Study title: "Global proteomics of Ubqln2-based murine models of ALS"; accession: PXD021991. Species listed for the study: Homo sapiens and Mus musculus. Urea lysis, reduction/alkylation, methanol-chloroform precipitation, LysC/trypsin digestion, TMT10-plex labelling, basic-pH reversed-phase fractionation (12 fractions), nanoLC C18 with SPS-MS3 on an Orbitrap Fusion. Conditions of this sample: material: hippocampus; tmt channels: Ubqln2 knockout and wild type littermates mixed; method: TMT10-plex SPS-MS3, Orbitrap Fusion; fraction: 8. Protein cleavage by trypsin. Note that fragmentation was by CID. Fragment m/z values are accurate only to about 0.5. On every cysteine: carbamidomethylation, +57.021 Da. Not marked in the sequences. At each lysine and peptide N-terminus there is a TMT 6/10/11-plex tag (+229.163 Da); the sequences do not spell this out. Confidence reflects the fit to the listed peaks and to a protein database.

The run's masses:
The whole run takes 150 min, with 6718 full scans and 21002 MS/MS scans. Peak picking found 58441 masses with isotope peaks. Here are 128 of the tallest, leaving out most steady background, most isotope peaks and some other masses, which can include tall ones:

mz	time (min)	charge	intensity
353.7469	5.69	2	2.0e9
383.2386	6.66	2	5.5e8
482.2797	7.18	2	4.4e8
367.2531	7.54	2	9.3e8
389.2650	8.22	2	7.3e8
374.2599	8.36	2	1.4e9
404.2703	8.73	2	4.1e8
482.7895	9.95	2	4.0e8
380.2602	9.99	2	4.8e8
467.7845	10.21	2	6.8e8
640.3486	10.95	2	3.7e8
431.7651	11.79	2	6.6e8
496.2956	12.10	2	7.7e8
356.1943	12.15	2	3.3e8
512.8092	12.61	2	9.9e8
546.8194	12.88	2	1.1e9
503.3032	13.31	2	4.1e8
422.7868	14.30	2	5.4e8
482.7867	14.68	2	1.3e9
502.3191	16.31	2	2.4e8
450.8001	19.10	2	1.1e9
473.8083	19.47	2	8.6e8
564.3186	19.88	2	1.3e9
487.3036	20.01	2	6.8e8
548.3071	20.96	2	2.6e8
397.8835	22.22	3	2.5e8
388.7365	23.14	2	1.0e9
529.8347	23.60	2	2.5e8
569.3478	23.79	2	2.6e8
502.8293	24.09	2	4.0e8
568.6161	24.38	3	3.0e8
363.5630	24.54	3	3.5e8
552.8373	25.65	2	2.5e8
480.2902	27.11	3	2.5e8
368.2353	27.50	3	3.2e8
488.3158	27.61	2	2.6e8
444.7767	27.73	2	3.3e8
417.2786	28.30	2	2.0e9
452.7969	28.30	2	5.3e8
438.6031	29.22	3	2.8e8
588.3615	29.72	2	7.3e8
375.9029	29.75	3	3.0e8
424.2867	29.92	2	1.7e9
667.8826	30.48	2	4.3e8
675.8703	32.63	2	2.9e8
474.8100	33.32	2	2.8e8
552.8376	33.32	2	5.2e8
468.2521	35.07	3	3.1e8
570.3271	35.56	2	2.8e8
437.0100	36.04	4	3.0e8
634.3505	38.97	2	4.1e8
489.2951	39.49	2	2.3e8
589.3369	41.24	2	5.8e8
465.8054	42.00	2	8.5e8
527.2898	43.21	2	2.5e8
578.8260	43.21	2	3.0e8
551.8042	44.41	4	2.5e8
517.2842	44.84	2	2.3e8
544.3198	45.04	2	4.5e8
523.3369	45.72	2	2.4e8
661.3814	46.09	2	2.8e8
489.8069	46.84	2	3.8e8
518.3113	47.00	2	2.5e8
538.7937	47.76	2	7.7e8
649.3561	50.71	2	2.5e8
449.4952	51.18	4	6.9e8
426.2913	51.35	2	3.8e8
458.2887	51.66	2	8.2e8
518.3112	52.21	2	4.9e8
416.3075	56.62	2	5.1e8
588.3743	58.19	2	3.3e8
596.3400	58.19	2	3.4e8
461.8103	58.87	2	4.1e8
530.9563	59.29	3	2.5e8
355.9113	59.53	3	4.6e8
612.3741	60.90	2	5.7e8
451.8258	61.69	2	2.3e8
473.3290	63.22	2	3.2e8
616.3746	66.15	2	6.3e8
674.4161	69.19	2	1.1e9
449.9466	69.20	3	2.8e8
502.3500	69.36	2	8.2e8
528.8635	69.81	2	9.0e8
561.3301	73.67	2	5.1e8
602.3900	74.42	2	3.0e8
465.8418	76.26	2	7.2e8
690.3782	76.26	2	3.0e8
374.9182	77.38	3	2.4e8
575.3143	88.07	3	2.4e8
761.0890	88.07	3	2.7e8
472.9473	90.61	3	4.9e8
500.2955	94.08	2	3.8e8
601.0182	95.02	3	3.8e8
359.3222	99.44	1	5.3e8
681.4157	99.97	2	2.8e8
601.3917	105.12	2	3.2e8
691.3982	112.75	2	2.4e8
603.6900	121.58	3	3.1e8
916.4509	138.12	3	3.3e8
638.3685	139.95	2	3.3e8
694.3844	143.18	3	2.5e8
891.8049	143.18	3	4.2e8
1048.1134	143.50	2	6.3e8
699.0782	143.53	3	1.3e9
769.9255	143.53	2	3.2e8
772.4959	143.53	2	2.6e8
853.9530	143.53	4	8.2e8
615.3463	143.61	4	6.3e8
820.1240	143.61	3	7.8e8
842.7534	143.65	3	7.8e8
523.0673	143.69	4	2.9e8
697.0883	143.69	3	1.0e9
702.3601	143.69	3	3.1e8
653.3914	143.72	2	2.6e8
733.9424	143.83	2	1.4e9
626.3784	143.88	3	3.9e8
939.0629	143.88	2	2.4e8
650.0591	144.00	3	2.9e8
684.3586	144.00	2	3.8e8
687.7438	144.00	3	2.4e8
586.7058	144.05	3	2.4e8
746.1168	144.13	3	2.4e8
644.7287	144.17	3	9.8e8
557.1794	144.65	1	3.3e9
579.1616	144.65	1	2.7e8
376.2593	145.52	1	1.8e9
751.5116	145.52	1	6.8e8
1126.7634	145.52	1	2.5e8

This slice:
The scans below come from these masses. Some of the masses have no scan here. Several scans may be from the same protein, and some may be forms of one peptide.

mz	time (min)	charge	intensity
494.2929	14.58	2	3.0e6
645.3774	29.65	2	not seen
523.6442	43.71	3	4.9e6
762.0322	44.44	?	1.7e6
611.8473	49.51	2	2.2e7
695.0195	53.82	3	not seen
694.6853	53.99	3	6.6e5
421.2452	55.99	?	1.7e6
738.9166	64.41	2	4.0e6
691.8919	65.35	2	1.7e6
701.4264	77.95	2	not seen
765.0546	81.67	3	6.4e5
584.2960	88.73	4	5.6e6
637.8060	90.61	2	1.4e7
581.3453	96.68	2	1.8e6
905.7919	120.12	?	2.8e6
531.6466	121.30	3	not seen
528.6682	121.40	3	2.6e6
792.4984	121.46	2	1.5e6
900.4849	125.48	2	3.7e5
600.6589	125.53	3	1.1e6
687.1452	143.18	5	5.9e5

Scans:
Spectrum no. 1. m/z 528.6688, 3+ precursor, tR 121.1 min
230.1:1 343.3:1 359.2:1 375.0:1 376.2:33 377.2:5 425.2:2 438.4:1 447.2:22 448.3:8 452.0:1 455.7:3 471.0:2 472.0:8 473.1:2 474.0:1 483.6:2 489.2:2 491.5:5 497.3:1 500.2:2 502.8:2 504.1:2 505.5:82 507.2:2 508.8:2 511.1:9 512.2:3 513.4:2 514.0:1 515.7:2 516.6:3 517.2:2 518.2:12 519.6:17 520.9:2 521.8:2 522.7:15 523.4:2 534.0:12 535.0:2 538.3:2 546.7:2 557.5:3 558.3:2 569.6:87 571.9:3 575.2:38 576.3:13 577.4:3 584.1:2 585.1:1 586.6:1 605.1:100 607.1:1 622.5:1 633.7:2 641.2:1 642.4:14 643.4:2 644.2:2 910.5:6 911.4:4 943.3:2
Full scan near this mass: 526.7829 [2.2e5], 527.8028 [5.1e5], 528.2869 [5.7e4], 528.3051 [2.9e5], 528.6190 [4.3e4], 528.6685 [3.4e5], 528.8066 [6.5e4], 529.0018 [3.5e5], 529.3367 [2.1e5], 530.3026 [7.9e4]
Possible peptides:
1. VSLLPGGGVGAAK, probability 99%
Source protein: Rho guanine nucleotide exchange factor 11 (Arhgef11, Q68FM7)
Ion assignments:
* 376.2 = y1
* 377.2 = y1 13C
* 447.2 = y2
* 448.3 = y2 13C
* 455.7 = b8++
* 472.0 = y9++
* 500.2 = y3-H2O
* 505.5 = b9++
* 511.1 = b3-H2O
* 512.2 = b3-H2O 13C
* 518.2 = y3
* 522.7 = prec-H2O+++
* 534.0 = b10++
* 569.6 = b11++
* 575.2 = y4
* 576.3 = y4 13C
* 605.1 = b12++
* 642.4 = b4
* 643.4 = b4 13C
* 910.5 = b8
* 911.4 = b8 13C

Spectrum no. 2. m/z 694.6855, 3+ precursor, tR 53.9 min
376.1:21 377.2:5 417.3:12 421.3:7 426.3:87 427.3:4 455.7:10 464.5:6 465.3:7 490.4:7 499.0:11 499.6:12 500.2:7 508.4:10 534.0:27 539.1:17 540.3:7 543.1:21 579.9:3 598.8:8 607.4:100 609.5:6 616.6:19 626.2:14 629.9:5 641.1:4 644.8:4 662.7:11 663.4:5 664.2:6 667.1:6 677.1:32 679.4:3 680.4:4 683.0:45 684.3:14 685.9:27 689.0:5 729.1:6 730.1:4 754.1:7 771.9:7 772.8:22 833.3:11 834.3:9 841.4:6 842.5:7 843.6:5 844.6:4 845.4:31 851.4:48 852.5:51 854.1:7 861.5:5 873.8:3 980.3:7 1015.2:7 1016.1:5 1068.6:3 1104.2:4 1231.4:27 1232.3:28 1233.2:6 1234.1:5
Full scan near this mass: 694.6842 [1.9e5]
Possible peptides:
1. NPAEEASSSEPAGSYK, probability 99%
Source protein: Rho guanine nucleotide exchange factor 11 (Arhgef11, Q68FM7)
Ion assignments:
* 376.1 = y1
* 377.2 = y1 13C
* 426.3 = y6++
* 508.4 = b8++
* 534.0 = y8++
* 539.1 = y2
* 543.1 = b9-H2O++ or b9-NH3++
* 607.4 = b10-H2O++
* 616.6 = b10++
* 626.2 = y3
* 641.1 = b4
* 772.8 = b14++
* 833.3 = y6-H2O
* 841.4 = b6
* 851.4 = y6
* 980.3 = y7
* 1231.4 = b10

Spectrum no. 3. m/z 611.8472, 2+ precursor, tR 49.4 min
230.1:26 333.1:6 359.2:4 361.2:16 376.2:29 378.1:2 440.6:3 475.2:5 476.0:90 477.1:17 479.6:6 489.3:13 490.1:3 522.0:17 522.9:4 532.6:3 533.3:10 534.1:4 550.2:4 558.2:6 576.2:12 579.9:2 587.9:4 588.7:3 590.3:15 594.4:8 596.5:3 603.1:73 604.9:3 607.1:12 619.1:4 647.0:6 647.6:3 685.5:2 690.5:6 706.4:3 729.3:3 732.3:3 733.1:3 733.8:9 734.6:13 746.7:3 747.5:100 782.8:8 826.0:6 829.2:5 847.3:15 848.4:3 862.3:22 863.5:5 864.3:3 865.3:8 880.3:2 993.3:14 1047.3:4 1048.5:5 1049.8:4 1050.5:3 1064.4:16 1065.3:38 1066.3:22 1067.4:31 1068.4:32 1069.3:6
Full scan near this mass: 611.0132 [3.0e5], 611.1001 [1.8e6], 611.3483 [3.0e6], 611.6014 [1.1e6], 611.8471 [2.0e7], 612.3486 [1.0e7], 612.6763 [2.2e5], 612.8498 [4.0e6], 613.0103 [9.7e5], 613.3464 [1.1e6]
Possible peptides:
1. MDGNSLK, probability 99%
Source protein: G protein-regulated inducer of neurite outgrowth 1 (Gprin1, Q3UNH4)
Ion assignments:
* 333.1 = a1
* 359.2 = y1-NH3
* 361.2 = b1
* 376.2 = y1
* 476.0 = b2
* 477.1 = b2 13C
* 489.3 = y2
* 490.1 = y2 13C
* 533.3 = b3
* 534.1 = b3 13C
* 558.2 = y3-H2O
* 576.2 = y3
* 603.1 = prec-H2O++
* 729.3 = y5-H2O
* 747.5 = y5
* 829.2 = b6-H2O
* 847.3 = b6
* 848.4 = b6 13C
* 862.3 = y6
* 863.5 = y6 13C

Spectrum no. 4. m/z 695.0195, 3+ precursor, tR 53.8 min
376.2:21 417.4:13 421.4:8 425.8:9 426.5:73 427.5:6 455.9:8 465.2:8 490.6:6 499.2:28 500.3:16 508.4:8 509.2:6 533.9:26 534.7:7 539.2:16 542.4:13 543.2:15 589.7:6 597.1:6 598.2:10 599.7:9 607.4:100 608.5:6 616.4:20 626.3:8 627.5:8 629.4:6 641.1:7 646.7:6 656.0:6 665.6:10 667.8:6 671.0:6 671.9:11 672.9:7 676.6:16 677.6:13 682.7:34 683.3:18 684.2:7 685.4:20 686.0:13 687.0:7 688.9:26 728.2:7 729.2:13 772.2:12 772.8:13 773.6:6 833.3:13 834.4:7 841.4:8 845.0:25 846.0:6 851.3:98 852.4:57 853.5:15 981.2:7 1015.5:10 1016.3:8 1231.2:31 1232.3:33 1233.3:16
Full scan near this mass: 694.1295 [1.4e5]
Possible peptides:
1. NPAEEASSSEPAGSYK with an M+1 precursor, probability 99%
Source protein: Rho guanine nucleotide exchange factor 11 (Arhgef11, Q68FM7)
Ion assignments:
* 376.2 = y1
* 426.5 = y6++
* 490.6 = y7++
* 499.2 = b8-H2O++
* 508.4 = b8++
* 539.2 = y2
* 607.4 = b10-H2O++
* 616.4 = b10++
* 626.3 = y3
* 641.1 = b4
* 683.3 = y4
* 684.2 = y4 13C
* 688.9 = prec-H2O+++
* 729.2 = b13++
* 772.8 = b14++
* 833.3 = y6-H2O
* 841.4 = b6
* 845.0 = b15-H2O++
* 851.3 = y6
* 852.4 = y6 13C
* 1015.5 = b8
* 1016.3 = b8 13C
* 1231.2 = b10

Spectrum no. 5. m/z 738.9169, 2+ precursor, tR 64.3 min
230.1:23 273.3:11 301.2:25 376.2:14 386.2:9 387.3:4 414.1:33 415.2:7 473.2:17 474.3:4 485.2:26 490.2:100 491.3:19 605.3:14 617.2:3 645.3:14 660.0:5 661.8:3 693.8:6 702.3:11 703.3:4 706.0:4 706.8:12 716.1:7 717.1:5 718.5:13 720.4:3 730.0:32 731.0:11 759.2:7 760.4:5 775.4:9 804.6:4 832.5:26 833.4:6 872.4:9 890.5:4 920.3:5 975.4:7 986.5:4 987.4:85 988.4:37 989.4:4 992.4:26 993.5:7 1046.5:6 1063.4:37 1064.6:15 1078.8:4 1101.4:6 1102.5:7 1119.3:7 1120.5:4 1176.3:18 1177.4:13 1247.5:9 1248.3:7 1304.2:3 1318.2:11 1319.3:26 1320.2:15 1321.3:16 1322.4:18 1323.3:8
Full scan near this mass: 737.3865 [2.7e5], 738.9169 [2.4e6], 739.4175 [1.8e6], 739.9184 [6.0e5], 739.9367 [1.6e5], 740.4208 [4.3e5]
Possible peptides:
1. AIACGGLDNK, probability 99%
Source protein: Guanine nucleotide-binding protein subunit beta-5 (Gnb5, P62881)
Ion assignments:
* 273.3 = a1
* 301.2 = b1
* 376.2 = y1
* 386.2 = a2
* 414.1 = b2
* 415.2 = b2 13C
* 473.2 = y2-NH3
* 474.3 = y2-NH3 13C
* 485.2 = b3
* 490.2 = y2
* 491.3 = y2 13C
* 605.3 = y3
* 617.2 = a4
* 645.3 = b4
* 702.3 = b5
* 703.3 = b5 13C
* 718.5 = y4
* 730.0 = prec-H2O++
* 759.2 = b6
* 775.4 = y5
* 832.5 = y6
* 833.4 = y6 13C
* 872.4 = b7
* 975.4 = y7-NH3
* 987.4 = b8
* 988.4 = b8 13C
* 992.4 = y7
* 993.5 = y7 13C
* 1046.5 = y8-NH3
* 1063.4 = y8
* 1101.4 = b9

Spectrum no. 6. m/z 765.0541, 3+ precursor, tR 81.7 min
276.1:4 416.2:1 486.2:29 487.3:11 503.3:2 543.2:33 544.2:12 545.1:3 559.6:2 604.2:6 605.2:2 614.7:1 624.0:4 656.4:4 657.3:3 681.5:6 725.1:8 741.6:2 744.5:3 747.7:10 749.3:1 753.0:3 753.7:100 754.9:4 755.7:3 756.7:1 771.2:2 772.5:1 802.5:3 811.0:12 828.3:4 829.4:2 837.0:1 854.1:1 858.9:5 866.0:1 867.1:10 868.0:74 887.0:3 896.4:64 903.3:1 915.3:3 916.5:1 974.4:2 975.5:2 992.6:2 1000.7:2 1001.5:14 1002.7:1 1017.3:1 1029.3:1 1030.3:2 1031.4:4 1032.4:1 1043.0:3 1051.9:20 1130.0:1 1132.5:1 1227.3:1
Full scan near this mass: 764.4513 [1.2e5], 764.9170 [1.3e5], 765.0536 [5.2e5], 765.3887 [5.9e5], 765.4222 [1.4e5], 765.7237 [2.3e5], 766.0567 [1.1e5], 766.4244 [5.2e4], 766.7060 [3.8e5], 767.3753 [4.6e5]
Possible peptides:
1. SVSTPSEAGSQDSGDLGPLTR with an M+3 precursor, probability 99%
Source protein: Cytoplasmic dynein 1 intermediate chain 1 (DYNC1I1, O14576, Homo sapiens)
Ion assignments:
* 276.1 = y2
* 486.2 = y4
* 487.3 = y4 13C
* 543.2 = y5
* 544.2 = y5 13C
* 604.2 = b4
* 605.2 = b4 13C
* 656.4 = y6
* 771.2 = y7
* 828.3 = y8
* 829.4 = y8 13C
* 915.3 = y9
* 916.5 = y9 13C
* 1030.3 = y10
* 1132.5 = b10

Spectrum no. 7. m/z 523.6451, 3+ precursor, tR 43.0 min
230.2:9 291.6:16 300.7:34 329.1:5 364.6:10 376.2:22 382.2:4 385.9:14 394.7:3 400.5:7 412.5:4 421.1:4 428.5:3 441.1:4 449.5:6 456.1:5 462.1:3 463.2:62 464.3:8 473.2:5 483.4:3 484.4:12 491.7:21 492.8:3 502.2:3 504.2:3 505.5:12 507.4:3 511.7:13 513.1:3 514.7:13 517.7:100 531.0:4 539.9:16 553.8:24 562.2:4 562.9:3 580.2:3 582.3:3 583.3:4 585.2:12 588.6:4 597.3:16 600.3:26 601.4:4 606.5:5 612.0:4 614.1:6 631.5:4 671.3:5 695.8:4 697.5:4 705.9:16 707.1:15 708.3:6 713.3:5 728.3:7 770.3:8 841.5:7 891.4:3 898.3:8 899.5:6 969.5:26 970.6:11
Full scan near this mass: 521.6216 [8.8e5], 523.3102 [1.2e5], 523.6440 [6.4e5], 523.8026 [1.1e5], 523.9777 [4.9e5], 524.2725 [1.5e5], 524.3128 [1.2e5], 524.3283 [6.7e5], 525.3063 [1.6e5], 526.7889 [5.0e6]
Possible peptides:
1. LIEQGAGAHSK, probability 99%
Source protein: Hamartin (Tsc1, Q9EP53)
Ion assignments:
* 300.7 = y3++
* 364.6 = y5++
* 376.2 = y1
* 385.9 = b5++
* 421.1 = b6++
* 456.1 = b2
* 463.2 = y2
* 464.3 = y2 13C
* 517.7 = prec-H2O+++
* 553.8 = b9++
* 582.3 = y3-H2O
* 585.2 = b3
* 597.3 = b10++
* 600.3 = y3
* 601.4 = y3 13C
* 671.3 = y4
* 713.3 = b4
* 728.3 = y5
* 770.3 = b5
* 841.5 = b6
* 898.3 = b7
* 969.5 = b8
* 970.6 = b8 13C

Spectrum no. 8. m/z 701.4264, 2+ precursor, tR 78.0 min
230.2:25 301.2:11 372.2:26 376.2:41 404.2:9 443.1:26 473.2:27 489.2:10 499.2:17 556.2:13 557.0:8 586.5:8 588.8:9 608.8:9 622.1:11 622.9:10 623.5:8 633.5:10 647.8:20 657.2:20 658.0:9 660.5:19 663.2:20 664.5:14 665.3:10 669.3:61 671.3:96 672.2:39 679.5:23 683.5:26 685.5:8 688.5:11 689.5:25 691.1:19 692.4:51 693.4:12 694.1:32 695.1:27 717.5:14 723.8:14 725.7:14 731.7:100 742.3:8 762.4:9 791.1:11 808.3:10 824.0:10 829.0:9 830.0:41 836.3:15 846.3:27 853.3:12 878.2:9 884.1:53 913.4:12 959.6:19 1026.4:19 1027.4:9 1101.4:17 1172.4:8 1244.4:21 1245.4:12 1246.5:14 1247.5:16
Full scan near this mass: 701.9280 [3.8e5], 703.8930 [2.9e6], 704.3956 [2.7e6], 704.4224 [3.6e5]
Possible peptides:
1. AAALDAGNIK, probability 99%
Source protein: Pre-mRNA-processing factor 40 homolog B (Prpf40b, Q80W14)
Ion assignments:
* 301.2 = b1
* 372.2 = b2
* 376.2 = y1
* 443.1 = b3
* 489.2 = y2
* 556.2 = b4
* 586.5 = y3-NH3
* 660.5 = y4
* 671.3 = b5
* 672.2 = b5 13C
* 692.4 = prec-H2O++
* 731.7 = y5
* 742.3 = b6
* 846.3 = y6
* 913.4 = b8
* 959.6 = y7
* 1026.4 = b9
* 1027.4 = b9 13C
* 1101.4 = y9

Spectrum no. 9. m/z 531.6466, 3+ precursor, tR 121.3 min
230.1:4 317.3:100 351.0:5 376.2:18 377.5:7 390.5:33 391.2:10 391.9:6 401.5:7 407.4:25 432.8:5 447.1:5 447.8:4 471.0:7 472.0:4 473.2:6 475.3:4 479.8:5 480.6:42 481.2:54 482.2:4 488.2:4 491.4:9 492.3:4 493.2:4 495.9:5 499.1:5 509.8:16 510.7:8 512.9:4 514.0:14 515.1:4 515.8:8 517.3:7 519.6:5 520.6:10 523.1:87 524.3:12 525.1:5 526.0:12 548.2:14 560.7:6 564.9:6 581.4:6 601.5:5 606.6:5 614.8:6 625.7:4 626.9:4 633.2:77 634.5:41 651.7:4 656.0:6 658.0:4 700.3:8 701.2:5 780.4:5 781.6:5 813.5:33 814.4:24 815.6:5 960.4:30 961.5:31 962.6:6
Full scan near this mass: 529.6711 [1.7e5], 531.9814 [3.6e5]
Possible peptides:
1. VANSVLFPCK, probability 98%
Source protein: E3 ubiquitin-protein ligase SIAH1A (Siah1a, P61092) (or a close relative)
Ion assignments:
* 317.3 = y3++
* 376.2 = y1
* 390.5 = y4++
* 407.4 = b6++
* 447.1 = y5++
* 481.2 = b7++
* 633.2 = y3
* 700.3 = b5
* 780.4 = y4
* 813.5 = b6
* 960.4 = b7

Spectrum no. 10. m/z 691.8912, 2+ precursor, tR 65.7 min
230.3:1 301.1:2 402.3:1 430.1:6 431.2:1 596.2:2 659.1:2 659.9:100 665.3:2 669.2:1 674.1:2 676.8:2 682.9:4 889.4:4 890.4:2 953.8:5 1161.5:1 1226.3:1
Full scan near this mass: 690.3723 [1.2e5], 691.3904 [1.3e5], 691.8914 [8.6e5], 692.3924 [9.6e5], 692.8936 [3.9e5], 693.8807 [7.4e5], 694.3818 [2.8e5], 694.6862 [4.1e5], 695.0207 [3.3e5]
Possible peptides:
1. AEPM(ox)IYGK, probability 90%
Source protein: G protein-regulated inducer of neurite outgrowth 1 (Gprin1, Q3UNH4)
Ion assignments:
* 301.1 = b1
* 430.1 = b2
* 431.2 = b2 13C
* 596.2 = y3
* 682.9 = prec-H2O++

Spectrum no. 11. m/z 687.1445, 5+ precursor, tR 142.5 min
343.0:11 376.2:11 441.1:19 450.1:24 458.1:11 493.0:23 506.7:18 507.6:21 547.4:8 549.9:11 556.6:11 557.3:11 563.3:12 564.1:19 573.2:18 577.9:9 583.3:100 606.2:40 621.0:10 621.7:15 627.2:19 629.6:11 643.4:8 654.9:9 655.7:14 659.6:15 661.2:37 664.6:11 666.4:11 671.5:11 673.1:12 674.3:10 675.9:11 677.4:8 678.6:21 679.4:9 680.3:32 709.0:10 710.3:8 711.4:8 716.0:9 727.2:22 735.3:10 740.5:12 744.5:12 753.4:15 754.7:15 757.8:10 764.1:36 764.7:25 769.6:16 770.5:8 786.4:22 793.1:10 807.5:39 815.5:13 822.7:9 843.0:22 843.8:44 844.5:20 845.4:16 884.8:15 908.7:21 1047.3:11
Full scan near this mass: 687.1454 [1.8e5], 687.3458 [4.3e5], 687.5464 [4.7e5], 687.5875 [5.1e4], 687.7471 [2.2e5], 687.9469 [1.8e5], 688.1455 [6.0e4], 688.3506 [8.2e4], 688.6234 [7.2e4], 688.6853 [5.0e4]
Possible peptides:
1. LFGHSQLLQSDDDVGDHQPFANAHDVLAR, probability 99%
Source protein: Transmembrane protein 9B (Tmem9b, Q9JJR8)
Ion assignments:
* 458.1 = y4
* 547.4 = b3
* 573.2 = y5
* 583.3 = y16+++
* 606.2 = y11++
* 666.4 = b4-H2O
* 710.3 = y6
* 753.4 = b5-H2O
* 807.5 = y22+++
* 843.8 = b13++

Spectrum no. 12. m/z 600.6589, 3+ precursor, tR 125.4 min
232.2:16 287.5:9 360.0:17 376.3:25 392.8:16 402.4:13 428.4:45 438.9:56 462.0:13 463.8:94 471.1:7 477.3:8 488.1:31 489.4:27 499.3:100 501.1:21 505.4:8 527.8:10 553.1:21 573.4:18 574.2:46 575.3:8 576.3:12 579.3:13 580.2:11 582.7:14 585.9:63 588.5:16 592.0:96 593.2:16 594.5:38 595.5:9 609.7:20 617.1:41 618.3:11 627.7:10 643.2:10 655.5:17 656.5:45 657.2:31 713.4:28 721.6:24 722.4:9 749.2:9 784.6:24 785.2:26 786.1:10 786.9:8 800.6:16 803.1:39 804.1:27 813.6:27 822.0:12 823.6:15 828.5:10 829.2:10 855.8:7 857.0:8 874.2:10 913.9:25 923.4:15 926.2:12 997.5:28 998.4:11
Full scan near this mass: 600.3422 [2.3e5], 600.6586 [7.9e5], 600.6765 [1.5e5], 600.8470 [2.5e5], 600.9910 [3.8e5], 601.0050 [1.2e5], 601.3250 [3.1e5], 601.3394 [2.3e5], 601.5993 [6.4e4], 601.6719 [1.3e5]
Possible peptides:
1. ELGLAAAAAWEQQGR, probability 99%
Source protein: RIKEN cDNA B630019K06 gene (B630019K06Rik, Q7TNS5)
Ion assignments:
* 232.2 = y2
* 360.0 = y3
* 428.4 = b7++
* 463.8 = b8++
* 471.1 = y4-NH3
* 488.1 = y4
* 499.3 = b9++
* 592.0 = b10++
* 594.5 = prec-H2O+++
* 617.1 = y5
* 618.3 = y5 13C
* 656.5 = b11++
* 713.4 = b5
* 721.6 = y14++
* 785.2 = b13++ or y6-H2O
* 803.1 = y6
* 813.6 = b14++
* 874.2 = y7
* 997.5 = b9
* 998.4 = b9 13C

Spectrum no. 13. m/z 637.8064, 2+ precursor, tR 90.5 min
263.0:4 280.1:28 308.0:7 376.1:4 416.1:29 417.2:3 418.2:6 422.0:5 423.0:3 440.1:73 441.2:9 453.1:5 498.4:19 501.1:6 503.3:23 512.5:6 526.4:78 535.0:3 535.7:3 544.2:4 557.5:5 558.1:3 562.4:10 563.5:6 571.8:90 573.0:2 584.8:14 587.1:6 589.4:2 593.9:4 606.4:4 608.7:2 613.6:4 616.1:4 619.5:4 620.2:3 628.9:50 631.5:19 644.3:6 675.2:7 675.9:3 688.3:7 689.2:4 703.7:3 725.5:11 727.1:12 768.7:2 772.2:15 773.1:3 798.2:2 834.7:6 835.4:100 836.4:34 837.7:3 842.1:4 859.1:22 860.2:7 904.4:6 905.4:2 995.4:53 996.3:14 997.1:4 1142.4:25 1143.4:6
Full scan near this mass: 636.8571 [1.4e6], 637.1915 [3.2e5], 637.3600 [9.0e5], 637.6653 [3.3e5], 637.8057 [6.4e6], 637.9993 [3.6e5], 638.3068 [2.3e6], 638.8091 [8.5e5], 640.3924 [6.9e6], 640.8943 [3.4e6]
Possible peptides:
1. SVSQGFCFN, probability 99%
Source protein: Septin-6 (Septin6, Q9R1T4)
Ion assignments:
* 263.0 = y2-NH3
* 280.1 = y2
* 416.1 = b2
* 417.2 = b2 13C
* 422.0 = y3-H2O
* 440.1 = y3
* 441.2 = y3 13C
* 503.3 = b3
* 587.1 = y4
* 628.9 = prec-H2O++
* 688.3 = b5
* 772.2 = y6
* 773.1 = y6 13C
* 835.4 = b6
* 836.4 = b6 13C
* 842.1 = y7-NH3
* 859.1 = y7
* 860.2 = y7 13C
* 995.4 = b7
* 996.3 = b7 13C
* 1142.4 = b8
* 1143.4 = b8 13C

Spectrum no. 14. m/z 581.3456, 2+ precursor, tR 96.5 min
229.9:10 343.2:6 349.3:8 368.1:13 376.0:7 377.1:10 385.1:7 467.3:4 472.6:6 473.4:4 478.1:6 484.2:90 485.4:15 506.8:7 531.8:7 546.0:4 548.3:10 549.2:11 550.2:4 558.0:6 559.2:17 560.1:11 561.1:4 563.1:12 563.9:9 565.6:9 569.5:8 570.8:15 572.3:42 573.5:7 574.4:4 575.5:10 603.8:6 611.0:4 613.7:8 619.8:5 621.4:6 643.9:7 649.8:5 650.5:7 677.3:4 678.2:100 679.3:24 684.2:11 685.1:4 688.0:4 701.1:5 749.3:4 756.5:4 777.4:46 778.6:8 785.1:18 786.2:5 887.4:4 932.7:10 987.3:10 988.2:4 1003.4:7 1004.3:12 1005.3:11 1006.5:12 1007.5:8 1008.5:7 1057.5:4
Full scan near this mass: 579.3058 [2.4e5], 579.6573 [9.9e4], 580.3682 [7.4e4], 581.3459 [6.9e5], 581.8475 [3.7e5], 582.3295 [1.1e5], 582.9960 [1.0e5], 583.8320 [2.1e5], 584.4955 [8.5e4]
Possible peptides:
1. FTAEVPIR, probability 99%
Source protein: Autophagy-related protein 2 homolog B (Atg2b, Q80XK6)
Ion assignments:
* 368.1 = y3-NH3
* 377.1 = b1
* 385.1 = y3
* 478.1 = b2
* 484.2 = y4
* 549.2 = b3
* 550.2 = b3 13C
* 572.3 = prec-H2O++
* 678.2 = b4
* 679.3 = b4 13C
* 684.2 = y6
* 685.1 = y6 13C
* 749.3 = a5
* 777.4 = b5
* 987.3 = b7
* 988.2 = b7 13C

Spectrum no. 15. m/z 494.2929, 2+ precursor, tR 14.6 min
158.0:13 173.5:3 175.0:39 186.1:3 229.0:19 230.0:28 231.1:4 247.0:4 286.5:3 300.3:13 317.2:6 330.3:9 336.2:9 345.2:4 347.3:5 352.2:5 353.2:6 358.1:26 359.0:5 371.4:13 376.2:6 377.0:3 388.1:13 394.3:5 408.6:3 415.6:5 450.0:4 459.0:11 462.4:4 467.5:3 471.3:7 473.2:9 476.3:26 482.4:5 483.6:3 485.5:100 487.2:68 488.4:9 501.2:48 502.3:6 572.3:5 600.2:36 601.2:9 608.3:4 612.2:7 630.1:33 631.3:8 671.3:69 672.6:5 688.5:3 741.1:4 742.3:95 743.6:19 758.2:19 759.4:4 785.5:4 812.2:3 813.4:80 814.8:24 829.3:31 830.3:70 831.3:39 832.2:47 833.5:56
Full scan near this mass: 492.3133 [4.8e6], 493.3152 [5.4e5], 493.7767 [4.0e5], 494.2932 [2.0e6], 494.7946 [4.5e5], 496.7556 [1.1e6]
Possible peptides:
1. QEIAAAR, probability 98%
Source protein: Cyclin-G-associated kinase (Gak, Q99KY4) (or a close relative)
Ion assignments:
* 158.0 = y1-NH3
* 175.0 = y1
* 229.0 = y2-NH3
* 317.2 = y3
* 330.3 = a1
* 358.1 = b1
* 359.0 = b1 13C
* 388.1 = y4
* 485.5 = prec-H2O++
* 487.2 = b2
* 501.2 = y5
* 502.3 = y5 13C
* 572.3 = a3
* 600.2 = b3
* 601.2 = b3 13C
* 612.2 = y6-H2O
* 630.1 = y6
* 631.3 = y6 13C
* 671.3 = b4
* 742.3 = b5
* 813.4 = b6

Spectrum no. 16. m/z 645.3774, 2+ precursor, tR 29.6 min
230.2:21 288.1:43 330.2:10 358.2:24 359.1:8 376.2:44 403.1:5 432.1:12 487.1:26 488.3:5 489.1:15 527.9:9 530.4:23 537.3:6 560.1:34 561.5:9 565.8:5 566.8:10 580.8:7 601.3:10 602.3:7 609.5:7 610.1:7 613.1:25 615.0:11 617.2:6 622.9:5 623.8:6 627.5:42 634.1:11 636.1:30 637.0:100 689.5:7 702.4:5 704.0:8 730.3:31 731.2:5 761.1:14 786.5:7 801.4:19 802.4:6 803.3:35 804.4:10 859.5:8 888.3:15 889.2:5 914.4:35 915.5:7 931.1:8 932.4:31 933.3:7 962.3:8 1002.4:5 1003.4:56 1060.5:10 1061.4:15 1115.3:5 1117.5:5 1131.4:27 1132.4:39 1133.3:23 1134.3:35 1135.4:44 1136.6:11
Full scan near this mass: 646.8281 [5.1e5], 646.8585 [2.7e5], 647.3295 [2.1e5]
Possible peptides:
1. QENEALK, probability 99%
Source protein: TNFAIP3-interacting protein 1 (Tnip1, Q9WUU8)
Ion assignments:
* 330.2 = a1
* 358.2 = b1 or y1-H2O
* 376.2 = y1
* 487.1 = b2
* 488.3 = b2 13C
* 489.1 = y2
* 560.1 = y3
* 601.3 = b3
* 636.1 = prec-H2O++
* 689.5 = y4
* 730.3 = b4
* 731.2 = b4 13C
* 801.4 = b5
* 802.4 = b5 13C
* 803.3 = y5
* 804.4 = y5 13C
* 914.4 = b6
* 932.4 = y6
* 933.3 = y6 13C

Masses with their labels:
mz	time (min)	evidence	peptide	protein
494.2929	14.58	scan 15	QEIAAAR	Gak (or a close relative)
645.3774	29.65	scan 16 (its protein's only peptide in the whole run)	QENEALK	Tnip1 (rests on one peptide)
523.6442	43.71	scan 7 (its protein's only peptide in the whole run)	LIEQGAGAHSK	Tsc1 (rests on one peptide)
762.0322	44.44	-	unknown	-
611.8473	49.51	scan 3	MDGNSLK	Gprin1
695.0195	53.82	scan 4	NPAEEASSSEPAGSYK with an M+1 precursor	Arhgef11
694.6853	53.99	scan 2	NPAEEASSSEPAGSYK	Arhgef11
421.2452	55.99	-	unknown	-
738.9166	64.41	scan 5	AIACGGLDNK	Gnb5
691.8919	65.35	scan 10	AEPM(ox)IYGK	Gprin1
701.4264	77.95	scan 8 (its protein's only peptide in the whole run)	AAALDAGNIK	Prpf40b (rests on one peptide)
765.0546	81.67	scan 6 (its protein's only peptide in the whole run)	SVSTPSEAGSQDSGDLGPLTR with an M+3 precursor	DYNC1I1 (rests on one peptide)
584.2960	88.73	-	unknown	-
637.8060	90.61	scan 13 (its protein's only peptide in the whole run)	SVSQGFCFN	Septin6 (rests on one peptide)
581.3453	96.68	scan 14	FTAEVPIR	Atg2b
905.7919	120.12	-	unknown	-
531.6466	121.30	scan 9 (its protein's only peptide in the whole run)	VANSVLFPCK	Siah1a (or a close relative) (rests on one peptide)
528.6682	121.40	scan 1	VSLLPGGGVGAAK	Arhgef11
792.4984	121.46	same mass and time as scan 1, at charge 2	VSLLPGGGVGAAK	Arhgef11
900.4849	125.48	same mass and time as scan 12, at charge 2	ELGLAAAAAWEQQGR	RIKEN cDNA B630019K06 gene (Q7TNS5)
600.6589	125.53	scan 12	ELGLAAAAAWEQQGR	RIKEN cDNA B630019K06 gene (Q7TNS5)
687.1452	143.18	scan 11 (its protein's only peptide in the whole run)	LFGHSQLLQSDDDVGDHQPFANAHDVLAR	Tmem9b (rests on one peptide)

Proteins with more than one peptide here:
- Scans 1, 2 and 4: 2 peptides of Rho guanine nucleotide exchange factor 11 (Arhgef11, Q68FM7). These scans cover residues 1332-1347 and 1352-1364 of its 1552 residues.
- Scans 3 and 10: 2 peptides of G protein-regulated inducer of neurite outgrowth 1 (Gprin1, Q3UNH4). These scans cover residues 106-112 and 138-145 of its 932 residues.